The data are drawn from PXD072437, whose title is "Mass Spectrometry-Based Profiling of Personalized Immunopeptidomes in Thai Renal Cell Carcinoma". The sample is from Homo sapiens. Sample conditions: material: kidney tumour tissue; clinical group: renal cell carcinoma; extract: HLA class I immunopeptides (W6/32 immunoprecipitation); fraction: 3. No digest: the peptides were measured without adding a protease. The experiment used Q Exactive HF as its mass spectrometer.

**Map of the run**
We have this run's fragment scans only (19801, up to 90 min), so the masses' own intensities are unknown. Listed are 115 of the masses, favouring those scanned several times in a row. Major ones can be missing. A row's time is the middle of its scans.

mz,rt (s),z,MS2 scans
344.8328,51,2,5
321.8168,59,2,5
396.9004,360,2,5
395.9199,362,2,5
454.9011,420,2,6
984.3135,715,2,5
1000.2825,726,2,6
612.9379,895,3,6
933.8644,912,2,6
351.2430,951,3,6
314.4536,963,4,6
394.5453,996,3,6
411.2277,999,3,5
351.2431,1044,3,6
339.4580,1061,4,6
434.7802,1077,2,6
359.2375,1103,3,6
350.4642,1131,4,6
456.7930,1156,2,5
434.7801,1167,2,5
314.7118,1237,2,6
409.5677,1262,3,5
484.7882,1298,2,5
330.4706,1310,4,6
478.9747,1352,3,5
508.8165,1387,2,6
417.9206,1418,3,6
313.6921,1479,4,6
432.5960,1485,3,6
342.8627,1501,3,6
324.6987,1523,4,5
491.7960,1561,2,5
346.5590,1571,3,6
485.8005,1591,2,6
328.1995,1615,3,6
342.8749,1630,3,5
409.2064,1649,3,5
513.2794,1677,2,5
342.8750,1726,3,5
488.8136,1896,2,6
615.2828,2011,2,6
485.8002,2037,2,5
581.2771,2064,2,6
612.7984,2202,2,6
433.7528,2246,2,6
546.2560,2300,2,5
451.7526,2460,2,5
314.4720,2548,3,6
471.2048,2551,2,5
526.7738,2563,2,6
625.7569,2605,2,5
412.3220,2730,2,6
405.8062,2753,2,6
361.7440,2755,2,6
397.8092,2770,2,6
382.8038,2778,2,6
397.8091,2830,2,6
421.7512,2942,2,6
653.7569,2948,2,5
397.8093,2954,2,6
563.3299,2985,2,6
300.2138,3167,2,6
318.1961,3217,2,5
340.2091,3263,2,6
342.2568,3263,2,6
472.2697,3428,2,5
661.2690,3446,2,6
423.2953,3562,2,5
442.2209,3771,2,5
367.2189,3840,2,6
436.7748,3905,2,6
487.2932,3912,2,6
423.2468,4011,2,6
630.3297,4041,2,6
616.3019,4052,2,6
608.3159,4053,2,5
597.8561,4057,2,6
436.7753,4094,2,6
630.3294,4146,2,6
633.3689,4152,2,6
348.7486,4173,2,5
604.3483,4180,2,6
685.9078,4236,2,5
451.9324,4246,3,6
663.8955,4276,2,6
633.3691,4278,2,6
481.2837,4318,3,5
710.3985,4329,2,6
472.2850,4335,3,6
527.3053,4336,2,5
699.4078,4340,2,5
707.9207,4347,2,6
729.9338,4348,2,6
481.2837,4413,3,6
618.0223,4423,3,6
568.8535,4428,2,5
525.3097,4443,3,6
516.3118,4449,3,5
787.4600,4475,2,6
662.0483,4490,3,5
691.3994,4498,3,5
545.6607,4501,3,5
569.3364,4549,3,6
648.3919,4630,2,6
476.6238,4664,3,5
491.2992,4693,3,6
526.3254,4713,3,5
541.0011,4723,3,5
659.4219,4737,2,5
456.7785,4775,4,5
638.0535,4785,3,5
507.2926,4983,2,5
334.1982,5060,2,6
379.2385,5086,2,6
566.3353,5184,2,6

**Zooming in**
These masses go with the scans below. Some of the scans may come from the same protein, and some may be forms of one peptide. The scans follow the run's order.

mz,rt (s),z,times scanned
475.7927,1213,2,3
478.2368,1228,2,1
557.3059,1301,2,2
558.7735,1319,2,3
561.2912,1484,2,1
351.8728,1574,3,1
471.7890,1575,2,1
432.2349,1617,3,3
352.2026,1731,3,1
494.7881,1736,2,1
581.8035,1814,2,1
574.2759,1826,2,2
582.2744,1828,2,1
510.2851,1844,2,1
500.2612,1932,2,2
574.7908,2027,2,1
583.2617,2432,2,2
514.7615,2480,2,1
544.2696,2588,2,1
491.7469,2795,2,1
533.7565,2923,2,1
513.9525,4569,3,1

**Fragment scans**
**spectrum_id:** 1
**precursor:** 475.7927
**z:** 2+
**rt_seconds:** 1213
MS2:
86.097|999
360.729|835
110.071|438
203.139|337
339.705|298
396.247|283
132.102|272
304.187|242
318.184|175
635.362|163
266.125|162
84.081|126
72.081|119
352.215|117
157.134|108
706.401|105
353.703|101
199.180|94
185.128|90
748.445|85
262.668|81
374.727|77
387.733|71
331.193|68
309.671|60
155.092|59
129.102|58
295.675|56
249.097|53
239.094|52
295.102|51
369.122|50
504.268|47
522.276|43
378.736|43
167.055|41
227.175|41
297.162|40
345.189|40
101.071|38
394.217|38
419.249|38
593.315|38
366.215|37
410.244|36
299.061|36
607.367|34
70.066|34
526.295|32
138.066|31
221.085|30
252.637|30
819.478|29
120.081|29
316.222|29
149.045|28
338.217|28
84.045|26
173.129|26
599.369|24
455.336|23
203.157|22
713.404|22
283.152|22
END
Matched peaks:
- Q-17 immonium, 84.045
- K-17 immonium, 84.081
- L/I immonium, 86.097
- Q immonium, 101.071
- H immonium, 110.071
- y1, 132.102
- y2-18, 185.128
- int(LI-28), 199.180
- y2, 203.139
- int(LI), 227.175
- b2-17, 249.097
- b4-18(2+), 252.637
- b2, 266.125
- b5-17(2+), 309.671
- y3, 316.222
- b5(2+), 318.184
- b6(2+), 374.727
- b3, 394.217
- b7(2+), 410.244
- b4-18, 504.268
- b4, 522.276
- a5, 607.367
- b5, 635.362
- b6, 748.445
- b7, 819.478
Top candidate: HQKQLIAL, probability 0.60 or HQKQLLAL, probability 0.35

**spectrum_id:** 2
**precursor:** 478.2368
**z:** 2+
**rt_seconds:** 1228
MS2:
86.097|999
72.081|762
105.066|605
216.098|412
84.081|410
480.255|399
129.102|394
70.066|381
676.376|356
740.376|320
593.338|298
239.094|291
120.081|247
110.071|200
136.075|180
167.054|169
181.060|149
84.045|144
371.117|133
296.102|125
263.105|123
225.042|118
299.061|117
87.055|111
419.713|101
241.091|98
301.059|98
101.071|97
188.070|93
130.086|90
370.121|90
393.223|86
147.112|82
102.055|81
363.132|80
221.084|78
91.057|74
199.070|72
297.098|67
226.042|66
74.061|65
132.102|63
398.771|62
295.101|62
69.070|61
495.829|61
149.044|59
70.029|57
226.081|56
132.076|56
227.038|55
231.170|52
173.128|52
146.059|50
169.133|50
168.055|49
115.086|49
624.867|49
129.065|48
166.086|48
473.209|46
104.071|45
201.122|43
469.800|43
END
Matched peaks:
- Q-17 immonium, 84.045
- L/I immonium, 86.097
- Q immonium, 101.071
- F immonium, 120.081
- y1, 166.086
- b2-17, 199.070
- b2, 216.098
- b3, 363.132
- y3, 393.223
- y4, 480.255
- y5, 593.338
- y6-64, 676.376
- y6, 740.376
Top candidate: SQM(ox)LSARF, probability 0.99

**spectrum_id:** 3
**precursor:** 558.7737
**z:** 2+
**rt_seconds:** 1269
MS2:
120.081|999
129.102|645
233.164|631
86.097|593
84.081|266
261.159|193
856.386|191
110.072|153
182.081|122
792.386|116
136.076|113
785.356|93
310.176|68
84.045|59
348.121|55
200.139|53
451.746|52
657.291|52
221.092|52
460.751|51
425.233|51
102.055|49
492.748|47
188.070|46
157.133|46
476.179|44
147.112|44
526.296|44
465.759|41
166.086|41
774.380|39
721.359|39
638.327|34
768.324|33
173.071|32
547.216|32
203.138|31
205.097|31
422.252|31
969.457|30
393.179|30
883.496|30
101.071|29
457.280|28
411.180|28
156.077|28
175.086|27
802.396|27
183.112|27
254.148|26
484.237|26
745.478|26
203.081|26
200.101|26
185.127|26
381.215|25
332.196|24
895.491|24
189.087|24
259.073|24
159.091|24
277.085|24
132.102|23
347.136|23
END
Matched peaks:
- E-18 immonium, 84.045
- K-17 immonium, 84.081
- L/I immonium, 86.097
- Q immonium, 101.071
- E immonium, 102.055
- F immonium, 120.081
- Y immonium, 136.076
- int(LA-28), 157.133
- y1, 182.081
- int(LA), 185.127
- int(AQ), 200.101
- int(AK), 200.139
- a2, 233.164
- int(M(ox)E-18), 259.073
- b2, 261.159
- int(M(ox)E), 277.085
- y2, 310.176
- b3, 332.196
- int(AQM(ox)), 347.136
- int(M(ox)EA), 348.121
- y3, 381.215
- y6(2+), 393.179
- int(AQM(ox)E), 476.179
- y5, 657.291
- y6-64, 721.359
- y6-17, 768.324
- y6, 785.356
- y7-64, 792.386
- y7, 856.386
Top candidate: FLAQM(ox)EAKY, probability 0.99

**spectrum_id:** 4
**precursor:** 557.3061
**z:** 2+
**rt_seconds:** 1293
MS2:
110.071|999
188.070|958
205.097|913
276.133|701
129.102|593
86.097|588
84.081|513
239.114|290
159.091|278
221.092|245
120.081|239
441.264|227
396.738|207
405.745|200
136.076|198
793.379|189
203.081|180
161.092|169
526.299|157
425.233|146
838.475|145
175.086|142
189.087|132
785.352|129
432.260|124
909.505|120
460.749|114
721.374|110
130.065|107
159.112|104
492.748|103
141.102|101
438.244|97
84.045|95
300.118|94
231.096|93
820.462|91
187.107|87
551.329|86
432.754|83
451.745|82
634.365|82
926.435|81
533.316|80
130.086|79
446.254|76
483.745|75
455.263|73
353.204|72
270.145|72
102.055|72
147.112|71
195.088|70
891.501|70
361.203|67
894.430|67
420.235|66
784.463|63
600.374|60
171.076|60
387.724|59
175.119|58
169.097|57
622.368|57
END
Matched peaks:
- K-17 immonium, 84.081
- L/I immonium, 86.097
- H immonium, 110.071
- W immonium, 159.091
- int(SV-28), 159.112
- int(TS-28), 161.092
- int(SV-18), 169.097
- int(TS-18), 171.076
- int(SV), 187.107
- int(TS), 189.087
- y1, 205.097
- b2, 239.114
- y2, 276.133
- b7-18(2+), 361.203
- b4-18, 420.235
- b4, 438.244
- b9-18(2+), 446.254
- b9(2+), 455.263
- b5-18, 533.316
- b5, 551.329
- b6-18, 634.365
- b8-18, 820.462
- b8, 838.475
- b9-18, 891.501
- b9, 909.505
Top candidate: HTAKITSVAW, probability 0.99

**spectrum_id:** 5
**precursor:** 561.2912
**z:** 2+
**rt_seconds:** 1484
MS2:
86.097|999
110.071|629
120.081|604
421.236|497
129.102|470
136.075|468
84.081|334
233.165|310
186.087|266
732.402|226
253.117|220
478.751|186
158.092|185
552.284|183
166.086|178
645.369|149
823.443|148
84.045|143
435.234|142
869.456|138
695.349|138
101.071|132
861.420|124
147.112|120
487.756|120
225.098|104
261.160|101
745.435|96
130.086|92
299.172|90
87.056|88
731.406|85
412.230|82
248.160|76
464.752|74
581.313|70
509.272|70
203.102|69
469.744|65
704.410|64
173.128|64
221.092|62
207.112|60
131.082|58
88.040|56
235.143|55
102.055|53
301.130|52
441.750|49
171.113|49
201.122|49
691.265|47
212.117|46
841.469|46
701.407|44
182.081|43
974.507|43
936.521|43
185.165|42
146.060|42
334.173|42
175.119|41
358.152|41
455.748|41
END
Matched peaks:
- L/I immonium, 86.097
- D immonium, 88.040
- H immonium, 110.071
- F immonium, 120.081
- y1, 166.086
- int(SH), 225.098
- a2, 233.165
- y2, 253.117
- b2, 261.160
- b7(2+), 435.234
- b8-18(2+), 469.744
- b8(2+), 478.751
- y8(2+), 487.756
- p-18(2+), 552.284
- b5, 645.369
- a6, 704.410
- b6, 732.402
- a7, 841.469
- y7, 861.420
- b7, 869.456
- y8, 974.507
Top candidate: FIIRDSHSF, probability 0.75 or FLIRDSHSF, probability 0.20

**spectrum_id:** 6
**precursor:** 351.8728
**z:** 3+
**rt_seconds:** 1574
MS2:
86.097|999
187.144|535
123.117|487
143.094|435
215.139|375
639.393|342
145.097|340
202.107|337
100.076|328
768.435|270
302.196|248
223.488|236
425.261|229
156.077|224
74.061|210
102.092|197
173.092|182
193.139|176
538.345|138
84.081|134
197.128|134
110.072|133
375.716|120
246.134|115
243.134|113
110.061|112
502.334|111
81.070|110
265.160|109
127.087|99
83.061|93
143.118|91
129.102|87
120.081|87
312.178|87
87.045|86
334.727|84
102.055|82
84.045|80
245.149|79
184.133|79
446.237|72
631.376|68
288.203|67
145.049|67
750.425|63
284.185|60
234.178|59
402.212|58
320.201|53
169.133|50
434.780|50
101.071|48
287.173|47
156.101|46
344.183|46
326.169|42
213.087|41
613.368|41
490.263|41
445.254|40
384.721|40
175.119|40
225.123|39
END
Matched peaks:
- T immonium, 74.061
- E-18 immonium, 84.045
- L/I immonium, 86.097
- E immonium, 102.055
- H immonium, 110.072
- a2, 145.097
- y1, 156.077
- b2, 173.092
- y2, 312.178
- y5(2+), 320.201
- int(TLE-18), 326.169
- int(TLE), 344.183
- y6-18(2+), 375.716
- y6(2+), 384.721
- y3, 425.261
- y4, 538.345
- y5, 639.393
- y6-18, 750.425
- y6, 768.435
Top candidate: ATLETILRH, probability 0.99

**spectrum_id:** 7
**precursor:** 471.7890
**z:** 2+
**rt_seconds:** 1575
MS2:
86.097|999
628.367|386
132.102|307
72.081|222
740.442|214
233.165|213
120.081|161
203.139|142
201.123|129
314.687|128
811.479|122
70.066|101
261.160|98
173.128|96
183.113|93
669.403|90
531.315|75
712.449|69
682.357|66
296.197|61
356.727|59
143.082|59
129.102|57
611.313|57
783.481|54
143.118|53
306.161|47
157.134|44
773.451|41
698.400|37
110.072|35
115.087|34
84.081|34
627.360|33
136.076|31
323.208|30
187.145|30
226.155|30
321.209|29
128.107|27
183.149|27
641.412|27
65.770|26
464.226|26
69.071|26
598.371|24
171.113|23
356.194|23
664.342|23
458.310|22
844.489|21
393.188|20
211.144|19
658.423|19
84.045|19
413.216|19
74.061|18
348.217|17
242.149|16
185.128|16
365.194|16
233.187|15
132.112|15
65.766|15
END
Matched peaks:
- Q-17 immonium, 84.045
- L/I immonium, 86.097
- y1, 132.102
- y2-18, 185.128
- y2, 203.139
- b2, 242.149
- b5, 598.371
- a6, 641.412
- b6, 669.403
- a7, 712.449
- b7, 740.442
- a8, 783.481
- b8, 811.479
Top candidate: LQRSLAAAL, probability 0.90 or ALREKAAAL, probability 0.05

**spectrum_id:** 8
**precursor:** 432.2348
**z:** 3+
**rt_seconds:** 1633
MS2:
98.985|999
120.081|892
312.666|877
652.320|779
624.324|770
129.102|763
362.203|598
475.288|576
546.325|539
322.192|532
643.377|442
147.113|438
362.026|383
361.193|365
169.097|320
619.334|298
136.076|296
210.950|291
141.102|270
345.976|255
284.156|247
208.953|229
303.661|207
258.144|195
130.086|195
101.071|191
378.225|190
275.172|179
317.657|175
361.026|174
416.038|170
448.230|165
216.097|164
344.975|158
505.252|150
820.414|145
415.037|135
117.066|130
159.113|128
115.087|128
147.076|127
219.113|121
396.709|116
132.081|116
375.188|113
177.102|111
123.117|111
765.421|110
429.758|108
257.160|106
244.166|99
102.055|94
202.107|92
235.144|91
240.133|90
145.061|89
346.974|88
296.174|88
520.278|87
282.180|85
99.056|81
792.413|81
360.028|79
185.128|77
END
Matched peaks:
- Q immonium, 101.071
- a2, 117.066
- F immonium, 120.081
- y1-18, 129.102
- y1-17, 130.086
- int(PA-28), 141.102
- b2, 145.061
- y1, 147.113
- int(PA), 169.097
- int(AL), 185.128
- int(SQ), 216.097
- y2-18, 257.160
- y2-17, 258.144
- y2, 275.172
- int(PAL), 282.180
- b6-18(2+), 317.657
- y6(2+), 322.192
- int(FRG), 361.193
- y3, 362.203
- b7(2+), 375.188
- b4, 448.230
- y4, 475.288
- b5, 505.252
- y5, 546.325
- y11(2+), 619.334
- a6, 624.324
- y6, 643.377
- b6, 652.320
- a8, 792.413
- b8, 820.414
Top candidate: GSFRGFPALSQK, probability 0.99

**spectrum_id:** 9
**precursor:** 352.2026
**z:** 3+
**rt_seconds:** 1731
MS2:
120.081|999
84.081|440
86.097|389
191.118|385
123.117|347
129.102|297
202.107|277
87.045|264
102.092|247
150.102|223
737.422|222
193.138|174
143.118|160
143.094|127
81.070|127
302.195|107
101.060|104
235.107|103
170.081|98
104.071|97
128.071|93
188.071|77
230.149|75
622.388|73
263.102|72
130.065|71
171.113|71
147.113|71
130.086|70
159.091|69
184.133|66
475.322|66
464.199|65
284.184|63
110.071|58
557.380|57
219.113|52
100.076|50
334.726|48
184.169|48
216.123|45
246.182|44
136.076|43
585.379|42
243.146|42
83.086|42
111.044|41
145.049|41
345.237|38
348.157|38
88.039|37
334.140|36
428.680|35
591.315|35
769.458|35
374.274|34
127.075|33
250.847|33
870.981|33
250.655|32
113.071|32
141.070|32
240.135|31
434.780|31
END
Matched peaks:
- K-17 immonium, 84.081
- D immonium, 88.039
- F immonium, 120.081
- y1-18, 129.102
- y1-17, 130.086
- a2, 143.118
- y1, 147.113
- b2, 171.113
- y2, 246.182
- int(AFD), 334.140
- y3, 374.274
- y4, 475.322
- y5, 622.388
- y6, 737.422
Top candidate: VAFDFTKVK, probability 0.99

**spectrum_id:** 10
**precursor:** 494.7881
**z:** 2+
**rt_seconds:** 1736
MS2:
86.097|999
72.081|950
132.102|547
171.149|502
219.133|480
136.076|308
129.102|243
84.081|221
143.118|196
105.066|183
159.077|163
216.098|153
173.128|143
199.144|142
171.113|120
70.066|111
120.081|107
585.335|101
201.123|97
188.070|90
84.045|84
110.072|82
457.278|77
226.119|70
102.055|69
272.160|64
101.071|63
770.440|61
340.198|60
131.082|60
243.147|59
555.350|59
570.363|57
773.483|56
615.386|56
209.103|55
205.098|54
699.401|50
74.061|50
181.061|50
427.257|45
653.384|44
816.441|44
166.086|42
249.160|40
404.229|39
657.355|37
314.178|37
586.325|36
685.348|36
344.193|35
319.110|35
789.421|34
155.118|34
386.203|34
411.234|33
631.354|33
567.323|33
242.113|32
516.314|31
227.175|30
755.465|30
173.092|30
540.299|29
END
Matched peaks:
- E-18 immonium, 84.045
- K-17 immonium, 84.081
- L/I immonium, 86.097
- Q immonium, 101.071
- E immonium, 102.055
- y1, 132.102
- y2-18, 201.123
- b2, 216.098
- y2, 219.133
- y3-18, 272.160
- b3, 344.193
- int(LLEA), 427.257
- b4, 457.278
- b5, 570.363
- b6, 699.401
- y7-18, 755.465
- b7, 770.440
- y7, 773.483
Top candidate: SQKLLEASL, probability 0.99

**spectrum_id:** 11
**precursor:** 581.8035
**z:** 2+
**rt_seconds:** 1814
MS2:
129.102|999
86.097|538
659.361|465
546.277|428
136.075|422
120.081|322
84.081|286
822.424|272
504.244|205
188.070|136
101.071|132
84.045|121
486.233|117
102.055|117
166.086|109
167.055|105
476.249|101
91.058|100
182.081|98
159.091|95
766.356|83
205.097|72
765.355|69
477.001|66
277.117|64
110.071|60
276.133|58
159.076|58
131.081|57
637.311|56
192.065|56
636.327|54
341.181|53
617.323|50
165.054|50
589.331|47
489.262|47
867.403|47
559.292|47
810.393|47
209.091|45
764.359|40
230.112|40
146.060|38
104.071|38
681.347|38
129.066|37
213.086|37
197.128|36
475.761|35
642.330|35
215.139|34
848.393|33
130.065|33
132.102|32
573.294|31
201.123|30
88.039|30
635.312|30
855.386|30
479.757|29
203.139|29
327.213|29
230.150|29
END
Matched peaks:
- a1, 84.045
- K-17 immonium, 84.081
- L/I immonium, 86.097
- Q immonium, 101.071
- Y immonium, 136.075
- W immonium, 159.091
- y1, 205.097
- b2, 213.086
- int(TK), 230.150
- int(LGR), 327.213
- b3, 341.181
- y7(2+), 475.761
- a4, 476.249
- b8(2+), 479.757
- b4-18, 486.233
- b4, 504.244
- y4, 546.277
- p-17(2+), 573.294
- a5, 589.331
- b5, 617.323
- y5-17, 642.330
- y5, 659.361
- y6, 822.424
Top candidate: (pyro)-QTKYLGRQW, probability 0.99

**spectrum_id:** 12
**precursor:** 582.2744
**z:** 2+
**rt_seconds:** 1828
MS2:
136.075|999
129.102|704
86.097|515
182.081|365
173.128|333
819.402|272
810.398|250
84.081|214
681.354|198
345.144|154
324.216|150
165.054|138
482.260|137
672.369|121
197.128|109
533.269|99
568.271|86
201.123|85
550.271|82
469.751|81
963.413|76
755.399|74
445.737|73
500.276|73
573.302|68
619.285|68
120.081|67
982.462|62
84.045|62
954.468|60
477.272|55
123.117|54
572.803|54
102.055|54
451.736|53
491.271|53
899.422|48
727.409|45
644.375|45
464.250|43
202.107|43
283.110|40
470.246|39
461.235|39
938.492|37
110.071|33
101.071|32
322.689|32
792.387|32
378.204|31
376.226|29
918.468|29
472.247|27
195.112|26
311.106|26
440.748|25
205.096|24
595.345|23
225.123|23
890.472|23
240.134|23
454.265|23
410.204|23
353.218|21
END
Matched peaks:
- L/I immonium, 86.097
- Y immonium, 136.075
- a2, 173.128
- y1, 182.081
- b2, 201.123
- int(M(ox)Y-28), 283.110
- int(M(ox)Y), 311.106
- y2, 345.144
- b7(2+), 410.204
- b4, 472.247
- p-64(2+), 550.271
- b5, 573.302
- a6, 644.375
- b6, 672.369
- b7-64, 755.399
- b7, 819.402
- y7-64, 899.422
- b8-64, 918.468
- a8, 954.468
- y7, 963.413
- b8, 982.462
Top candidate: SIDRTVM(ox)YY, probability 0.99

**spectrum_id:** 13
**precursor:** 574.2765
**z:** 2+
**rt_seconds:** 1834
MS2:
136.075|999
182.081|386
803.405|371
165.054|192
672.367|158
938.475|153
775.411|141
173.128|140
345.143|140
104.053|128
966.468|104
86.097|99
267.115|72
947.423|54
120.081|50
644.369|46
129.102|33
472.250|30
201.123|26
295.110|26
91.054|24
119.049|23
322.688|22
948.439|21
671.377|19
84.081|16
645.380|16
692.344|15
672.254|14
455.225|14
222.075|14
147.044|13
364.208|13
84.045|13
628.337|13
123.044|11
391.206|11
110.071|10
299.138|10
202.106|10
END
Against scan 12, this peptide measures about 16.00 Da lighter. Recurring here: scan 12's b2, b4, b6, y1 and y2. Moved by the same mass: that scan's b7 to 803.405, b8 to 966.468, y7 to 947.423.
Matched peaks:
- L/I immonium, 86.097
- M immonium, 104.053
- Y immonium, 136.075
- a2, 173.128
- y1, 182.081
- b2, 201.123
- int(MY-28), 267.115
- int(MY), 295.110
- y2, 345.143
- b4-17, 455.225
- b4, 472.250
- a6, 644.369
- a6 iso1, 645.380
- b6, 672.367
- a7, 775.411
- b7, 803.405
- a8, 938.475
- y7, 947.423
- y7 iso1, 948.439
- b8, 966.468
Top candidate: SIDRTVMYY, probability 0.99

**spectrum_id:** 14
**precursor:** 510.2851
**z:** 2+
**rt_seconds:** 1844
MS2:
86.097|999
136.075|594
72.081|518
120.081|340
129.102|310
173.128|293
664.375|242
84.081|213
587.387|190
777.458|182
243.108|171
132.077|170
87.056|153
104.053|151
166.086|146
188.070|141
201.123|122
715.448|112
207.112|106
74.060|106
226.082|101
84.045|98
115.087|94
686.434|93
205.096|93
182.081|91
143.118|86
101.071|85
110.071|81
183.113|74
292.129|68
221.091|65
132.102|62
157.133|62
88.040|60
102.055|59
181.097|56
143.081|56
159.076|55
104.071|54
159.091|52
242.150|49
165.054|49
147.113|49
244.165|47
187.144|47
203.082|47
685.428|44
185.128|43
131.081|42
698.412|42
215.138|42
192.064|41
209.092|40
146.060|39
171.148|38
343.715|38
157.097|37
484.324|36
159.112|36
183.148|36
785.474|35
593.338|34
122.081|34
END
Matched peaks:
- Q-17 immonium, 84.045
- L/I immonium, 86.097
- a1, 87.056
- Q immonium, 101.071
- F immonium, 120.081
- y1, 166.086
- b2-17, 226.082
- b2, 243.108
- y5, 593.338
- y6, 664.375
- y7, 777.458
Top candidate: NQIAIRASF, probability 0.99

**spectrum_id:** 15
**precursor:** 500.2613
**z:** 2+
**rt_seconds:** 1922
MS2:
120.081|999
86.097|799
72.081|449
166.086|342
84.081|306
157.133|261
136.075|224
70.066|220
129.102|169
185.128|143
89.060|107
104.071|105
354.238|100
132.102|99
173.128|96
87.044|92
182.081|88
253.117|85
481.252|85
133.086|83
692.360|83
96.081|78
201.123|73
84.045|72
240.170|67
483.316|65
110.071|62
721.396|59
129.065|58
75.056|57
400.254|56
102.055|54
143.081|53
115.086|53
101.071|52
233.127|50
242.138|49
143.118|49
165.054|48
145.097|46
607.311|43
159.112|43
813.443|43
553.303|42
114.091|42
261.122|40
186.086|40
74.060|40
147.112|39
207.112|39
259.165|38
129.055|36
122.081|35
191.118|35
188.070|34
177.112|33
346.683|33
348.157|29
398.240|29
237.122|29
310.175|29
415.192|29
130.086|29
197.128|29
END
Matched peaks:
- P immonium, 70.066
- K-17 immonium, 84.081
- L/I immonium, 86.097
- F immonium, 120.081
- Y immonium, 136.075
- y1, 166.086
- y2, 253.117
- int(PYS), 348.157
- b4, 400.254
Top candidate: KSALPYSSF, probability 0.90

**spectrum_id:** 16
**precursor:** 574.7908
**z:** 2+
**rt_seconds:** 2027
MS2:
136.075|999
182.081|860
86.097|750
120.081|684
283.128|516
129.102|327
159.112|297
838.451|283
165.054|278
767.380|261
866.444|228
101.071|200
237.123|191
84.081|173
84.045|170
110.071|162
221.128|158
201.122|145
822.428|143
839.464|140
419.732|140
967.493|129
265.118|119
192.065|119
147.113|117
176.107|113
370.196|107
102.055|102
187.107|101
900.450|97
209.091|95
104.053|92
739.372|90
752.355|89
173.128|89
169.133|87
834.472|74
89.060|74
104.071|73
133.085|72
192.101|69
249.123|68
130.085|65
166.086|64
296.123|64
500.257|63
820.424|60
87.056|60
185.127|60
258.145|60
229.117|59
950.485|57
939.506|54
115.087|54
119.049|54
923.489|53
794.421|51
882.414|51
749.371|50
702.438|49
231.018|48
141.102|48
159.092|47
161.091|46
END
Matched peaks:
- N immonium, 87.056
- F immonium, 120.081
- Y immonium, 136.075
- int(TV-28), 173.128
- y1, 182.081
- int(TV), 201.122
- a2, 221.128
- b2, 249.123
- y2-18, 265.118
- y2, 283.128
- b6-18, 749.371
- b6, 767.380
- a7, 838.451
- a7 iso1, 839.464
- b7, 866.444
- y7, 900.450
- a8, 939.506
- b8-17, 950.485
- b8, 967.493
Top candidate: FTFRNTVTY, probability 0.99

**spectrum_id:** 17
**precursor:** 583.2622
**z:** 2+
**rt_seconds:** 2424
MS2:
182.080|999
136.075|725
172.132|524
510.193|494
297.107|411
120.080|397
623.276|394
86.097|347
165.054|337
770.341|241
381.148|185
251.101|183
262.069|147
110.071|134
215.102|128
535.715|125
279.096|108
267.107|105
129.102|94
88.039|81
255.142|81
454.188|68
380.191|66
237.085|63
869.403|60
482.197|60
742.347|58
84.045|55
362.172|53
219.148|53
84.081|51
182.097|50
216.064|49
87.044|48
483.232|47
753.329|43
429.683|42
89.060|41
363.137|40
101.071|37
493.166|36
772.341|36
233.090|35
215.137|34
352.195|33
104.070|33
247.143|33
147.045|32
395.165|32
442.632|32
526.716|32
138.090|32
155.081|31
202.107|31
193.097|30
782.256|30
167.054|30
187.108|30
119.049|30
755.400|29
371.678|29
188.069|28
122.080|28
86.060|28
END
Matched peaks:
- E-18 immonium, 84.045
- L/I immonium, 86.097
- a1, 88.039
- Q immonium, 101.071
- H immonium, 110.071
- F immonium, 120.080
- Y immonium, 136.075
- y1, 182.080
- int(VD-28), 187.108
- int(VD), 215.102
- int(FV-28), 219.148
- int(FV), 247.143
- int(HE), 267.107
- y2-18, 279.096
- y2, 297.107
- int(FVD), 362.172
- b3-18, 363.137
- int(HEI), 380.191
- b3, 381.148
- int(QHE), 395.165
- a4, 482.197
- b4-17, 493.166
- b4, 510.193
- b5, 623.276
- a6, 742.347
- b6, 770.341
- b7, 869.403
Top candidate: DQHEIFVDY, probability 0.99

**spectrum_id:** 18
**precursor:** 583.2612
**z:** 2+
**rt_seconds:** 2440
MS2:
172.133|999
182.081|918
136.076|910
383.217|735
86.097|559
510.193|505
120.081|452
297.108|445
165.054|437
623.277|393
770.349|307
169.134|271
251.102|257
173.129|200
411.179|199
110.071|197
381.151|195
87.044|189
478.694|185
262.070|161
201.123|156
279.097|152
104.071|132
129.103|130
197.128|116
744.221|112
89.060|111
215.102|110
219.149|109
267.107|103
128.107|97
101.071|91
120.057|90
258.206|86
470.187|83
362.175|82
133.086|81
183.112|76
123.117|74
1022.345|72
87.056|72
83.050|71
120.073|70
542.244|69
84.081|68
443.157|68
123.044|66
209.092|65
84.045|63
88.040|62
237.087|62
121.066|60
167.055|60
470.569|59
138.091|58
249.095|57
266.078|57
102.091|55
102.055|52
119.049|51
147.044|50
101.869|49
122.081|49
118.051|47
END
The same precursor as scan 17 and at about the same time. Recurring here: scan 17's b3, b4, b5, b6, y1 and y2.
Matched peaks:
- E-18 immonium, 84.045
- L/I immonium, 86.097
- a1, 88.040
- Q immonium, 101.071
- E immonium, 102.055
- H immonium, 110.071
- F immonium, 120.081
- Y immonium, 136.076
- y1, 182.081
- int(VD), 215.102
- int(HE-18), 249.095
- int(HE), 267.107
- y2-18, 279.097
- y2, 297.108
- int(FVD), 362.175
- b3, 381.151
- b4, 510.193
- b5, 623.277
- b6, 770.349
Top candidate: DQHEIFVDY, probability 0.99

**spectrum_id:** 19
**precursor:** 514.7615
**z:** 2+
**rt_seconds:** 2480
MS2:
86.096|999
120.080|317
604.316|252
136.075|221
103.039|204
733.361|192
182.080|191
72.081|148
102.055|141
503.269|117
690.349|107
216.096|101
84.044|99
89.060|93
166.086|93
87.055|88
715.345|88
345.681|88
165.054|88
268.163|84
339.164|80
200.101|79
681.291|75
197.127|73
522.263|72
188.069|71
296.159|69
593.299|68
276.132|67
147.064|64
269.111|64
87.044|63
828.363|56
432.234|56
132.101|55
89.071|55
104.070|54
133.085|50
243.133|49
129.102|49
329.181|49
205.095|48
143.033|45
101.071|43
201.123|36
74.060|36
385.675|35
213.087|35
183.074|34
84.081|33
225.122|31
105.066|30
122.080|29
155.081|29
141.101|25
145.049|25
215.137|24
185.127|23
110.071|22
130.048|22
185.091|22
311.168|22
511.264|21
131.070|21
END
Matched peaks:
- T immonium, 74.060
- a1, 84.044
- L/I immonium, 86.096
- Q immonium, 101.071
- E immonium, 102.055
- a2, 155.081
- b2, 183.074
- y1, 205.095
- a3, 268.163
- y2, 276.132
- b3, 296.159
- y3, 432.234
- y4, 503.269
- y5, 604.316
- y6-18, 715.345
- y6, 733.361
Top candidate: (pyro)-QAIETARAW, probability 0.99

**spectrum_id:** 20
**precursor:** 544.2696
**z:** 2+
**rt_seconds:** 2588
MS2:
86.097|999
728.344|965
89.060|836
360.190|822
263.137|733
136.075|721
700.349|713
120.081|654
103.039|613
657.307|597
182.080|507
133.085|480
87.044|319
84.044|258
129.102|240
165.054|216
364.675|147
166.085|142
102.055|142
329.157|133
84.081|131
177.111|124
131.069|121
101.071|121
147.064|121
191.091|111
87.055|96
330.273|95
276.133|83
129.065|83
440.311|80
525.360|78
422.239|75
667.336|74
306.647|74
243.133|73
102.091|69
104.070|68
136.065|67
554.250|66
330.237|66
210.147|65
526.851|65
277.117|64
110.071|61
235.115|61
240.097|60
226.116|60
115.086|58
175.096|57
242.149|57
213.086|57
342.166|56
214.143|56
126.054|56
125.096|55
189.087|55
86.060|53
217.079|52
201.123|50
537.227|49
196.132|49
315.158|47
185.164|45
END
Matched peaks:
- a1, 84.044
- N immonium, 87.055
- Q immonium, 101.071
- F immonium, 120.081
- y1, 166.085
- b2, 240.097
- y2, 263.137
- b5(2+), 329.157
- y3, 360.190
- b6(2+), 364.675
- b5, 657.307
- a6, 700.349
- b6, 728.344
Top candidate: (pyro)-QQFRNAPPF, probability 0.99

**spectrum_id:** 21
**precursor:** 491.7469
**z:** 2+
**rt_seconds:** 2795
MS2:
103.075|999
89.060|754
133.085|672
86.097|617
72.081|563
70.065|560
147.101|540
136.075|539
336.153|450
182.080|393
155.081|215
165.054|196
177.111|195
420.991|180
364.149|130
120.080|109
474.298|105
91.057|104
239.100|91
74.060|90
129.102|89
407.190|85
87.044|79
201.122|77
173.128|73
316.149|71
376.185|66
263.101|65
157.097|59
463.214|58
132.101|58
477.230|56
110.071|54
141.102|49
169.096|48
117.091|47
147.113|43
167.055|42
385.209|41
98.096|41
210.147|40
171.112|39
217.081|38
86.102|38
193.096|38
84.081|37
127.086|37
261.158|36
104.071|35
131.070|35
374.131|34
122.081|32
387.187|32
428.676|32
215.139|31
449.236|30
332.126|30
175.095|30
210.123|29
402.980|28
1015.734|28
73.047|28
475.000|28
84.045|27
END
Matched peaks:
- P immonium, 70.065
- V immonium, 72.081
- T immonium, 74.060
- L/I immonium, 86.097
- F immonium, 120.080
- Y immonium, 136.075
- a2, 173.128
- y1, 182.080
- b2, 201.122
- y2, 239.100
- b3, 316.149
- y3, 336.153
- int(TDF), 364.149
- int(DFI), 376.185
- y4, 407.190
- b4, 463.214
- int(TDFI), 477.230
Top candidate: VTDFIAPGY, probability 0.99

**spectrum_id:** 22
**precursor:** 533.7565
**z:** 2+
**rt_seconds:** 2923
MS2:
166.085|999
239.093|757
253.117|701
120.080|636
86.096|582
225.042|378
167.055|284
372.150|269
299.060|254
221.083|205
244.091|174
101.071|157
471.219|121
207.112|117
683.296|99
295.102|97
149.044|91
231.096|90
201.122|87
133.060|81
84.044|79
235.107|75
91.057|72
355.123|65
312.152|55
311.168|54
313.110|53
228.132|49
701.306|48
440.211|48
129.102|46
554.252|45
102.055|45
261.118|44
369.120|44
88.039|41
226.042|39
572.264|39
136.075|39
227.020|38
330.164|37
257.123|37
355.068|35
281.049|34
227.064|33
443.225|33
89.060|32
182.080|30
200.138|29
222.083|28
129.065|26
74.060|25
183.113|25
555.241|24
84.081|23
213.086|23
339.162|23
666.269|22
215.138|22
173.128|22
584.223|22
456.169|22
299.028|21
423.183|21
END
Matched peaks:
- T immonium, 74.060
- E-18 immonium, 84.044
- L/I immonium, 86.096
- a1, 88.039
- Q immonium, 101.071
- E immonium, 102.055
- F immonium, 120.080
- y1, 166.085
- int(VT-28), 173.128
- int(VT-18), 183.113
- int(QV-28), 200.138
- int(VT), 201.122
- int(TE-18), 213.086
- b2-17, 227.064
- int(QV), 228.132
- int(TE), 231.096
- y2-18, 235.107
- b2, 244.091
- y2, 253.117
- int(QQ), 257.123
- int(VTE-18), 312.152
- int(VTE), 330.164
- b3-17, 355.123
- b3, 372.150
- a4, 443.225
- b4, 471.219
- b5-18, 554.252
- b5-17, 555.241
- b5, 572.264
- b6-18, 683.296
- b6, 701.306
Top candidate: DQQVTEISF, probability 0.99

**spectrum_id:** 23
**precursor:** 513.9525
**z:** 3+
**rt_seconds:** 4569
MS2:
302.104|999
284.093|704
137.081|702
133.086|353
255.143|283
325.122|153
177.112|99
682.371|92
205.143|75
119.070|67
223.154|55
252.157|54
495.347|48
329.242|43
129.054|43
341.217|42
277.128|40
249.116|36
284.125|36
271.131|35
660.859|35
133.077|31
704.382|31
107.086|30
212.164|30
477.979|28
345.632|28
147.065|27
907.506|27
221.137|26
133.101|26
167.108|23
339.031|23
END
Matched peaks: nothing assigned
Top candidate: no reliable match

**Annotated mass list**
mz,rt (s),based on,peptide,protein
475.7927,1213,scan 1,HQKQLIAL (I or L uncertain),TAOK3 (or a close relative)
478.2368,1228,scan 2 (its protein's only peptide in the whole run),SQM(ox)LSARF,SEC61A1 (rests on one peptide)
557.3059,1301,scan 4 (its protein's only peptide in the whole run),HTAKITSVAW,GEMIN5 (rests on one peptide)
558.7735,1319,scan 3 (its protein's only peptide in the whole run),FLAQM(ox)EAKY,DNAJC9 (rests on one peptide)
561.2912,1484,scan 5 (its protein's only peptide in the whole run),FIIRDSHSF (I or L uncertain),TNS1 (or a close relative) (rests on one peptide)
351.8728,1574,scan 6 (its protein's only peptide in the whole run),ATLETILRH,ZBTB40 (rests on one peptide)
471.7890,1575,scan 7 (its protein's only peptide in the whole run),LQRSLAAAL,TRADD (rests on one peptide)
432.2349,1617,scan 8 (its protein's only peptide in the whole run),GSFRGFPALSQK,NUMB (or a close relative) (rests on one peptide)
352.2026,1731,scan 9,VAFDFTKVK,PICALM
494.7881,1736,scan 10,SQKLLEASL,BSDC1
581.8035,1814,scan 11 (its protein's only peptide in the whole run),(pyro)-QTKYLGRQW,STRIP1 (or a close relative) (rests on one peptide)
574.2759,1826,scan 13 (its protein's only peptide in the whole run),SIDRTVMYY,SLC3A1 (rests on one peptide)
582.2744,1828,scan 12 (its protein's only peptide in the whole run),SIDRTVM(ox)YY,SLC3A1 (rests on one peptide)
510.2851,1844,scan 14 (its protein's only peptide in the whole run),NQIAIRASF,HLF (rests on one peptide)
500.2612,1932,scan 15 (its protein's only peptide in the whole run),KSALPYSSF,YLPM1 (rests on one peptide)
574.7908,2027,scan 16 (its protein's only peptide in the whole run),FTFRNTVTY,SVEP1 (rests on one peptide)
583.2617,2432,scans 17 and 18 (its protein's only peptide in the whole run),DQHEIFVDY,SNRNP35 (rests on one peptide)
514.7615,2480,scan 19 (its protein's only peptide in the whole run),(pyro)-QAIETARAW,UBE2N (or a close relative) (rests on one peptide)
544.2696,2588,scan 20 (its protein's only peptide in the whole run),(pyro)-QQFRNAPPF,TIMM17B (rests on one peptide)
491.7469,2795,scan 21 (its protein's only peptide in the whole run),VTDFIAPGY,BRD7 (rests on one peptide)
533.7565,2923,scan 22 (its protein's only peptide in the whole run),DQQVTEISF,GOLGB1 (rests on one peptide)
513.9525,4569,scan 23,unknown,-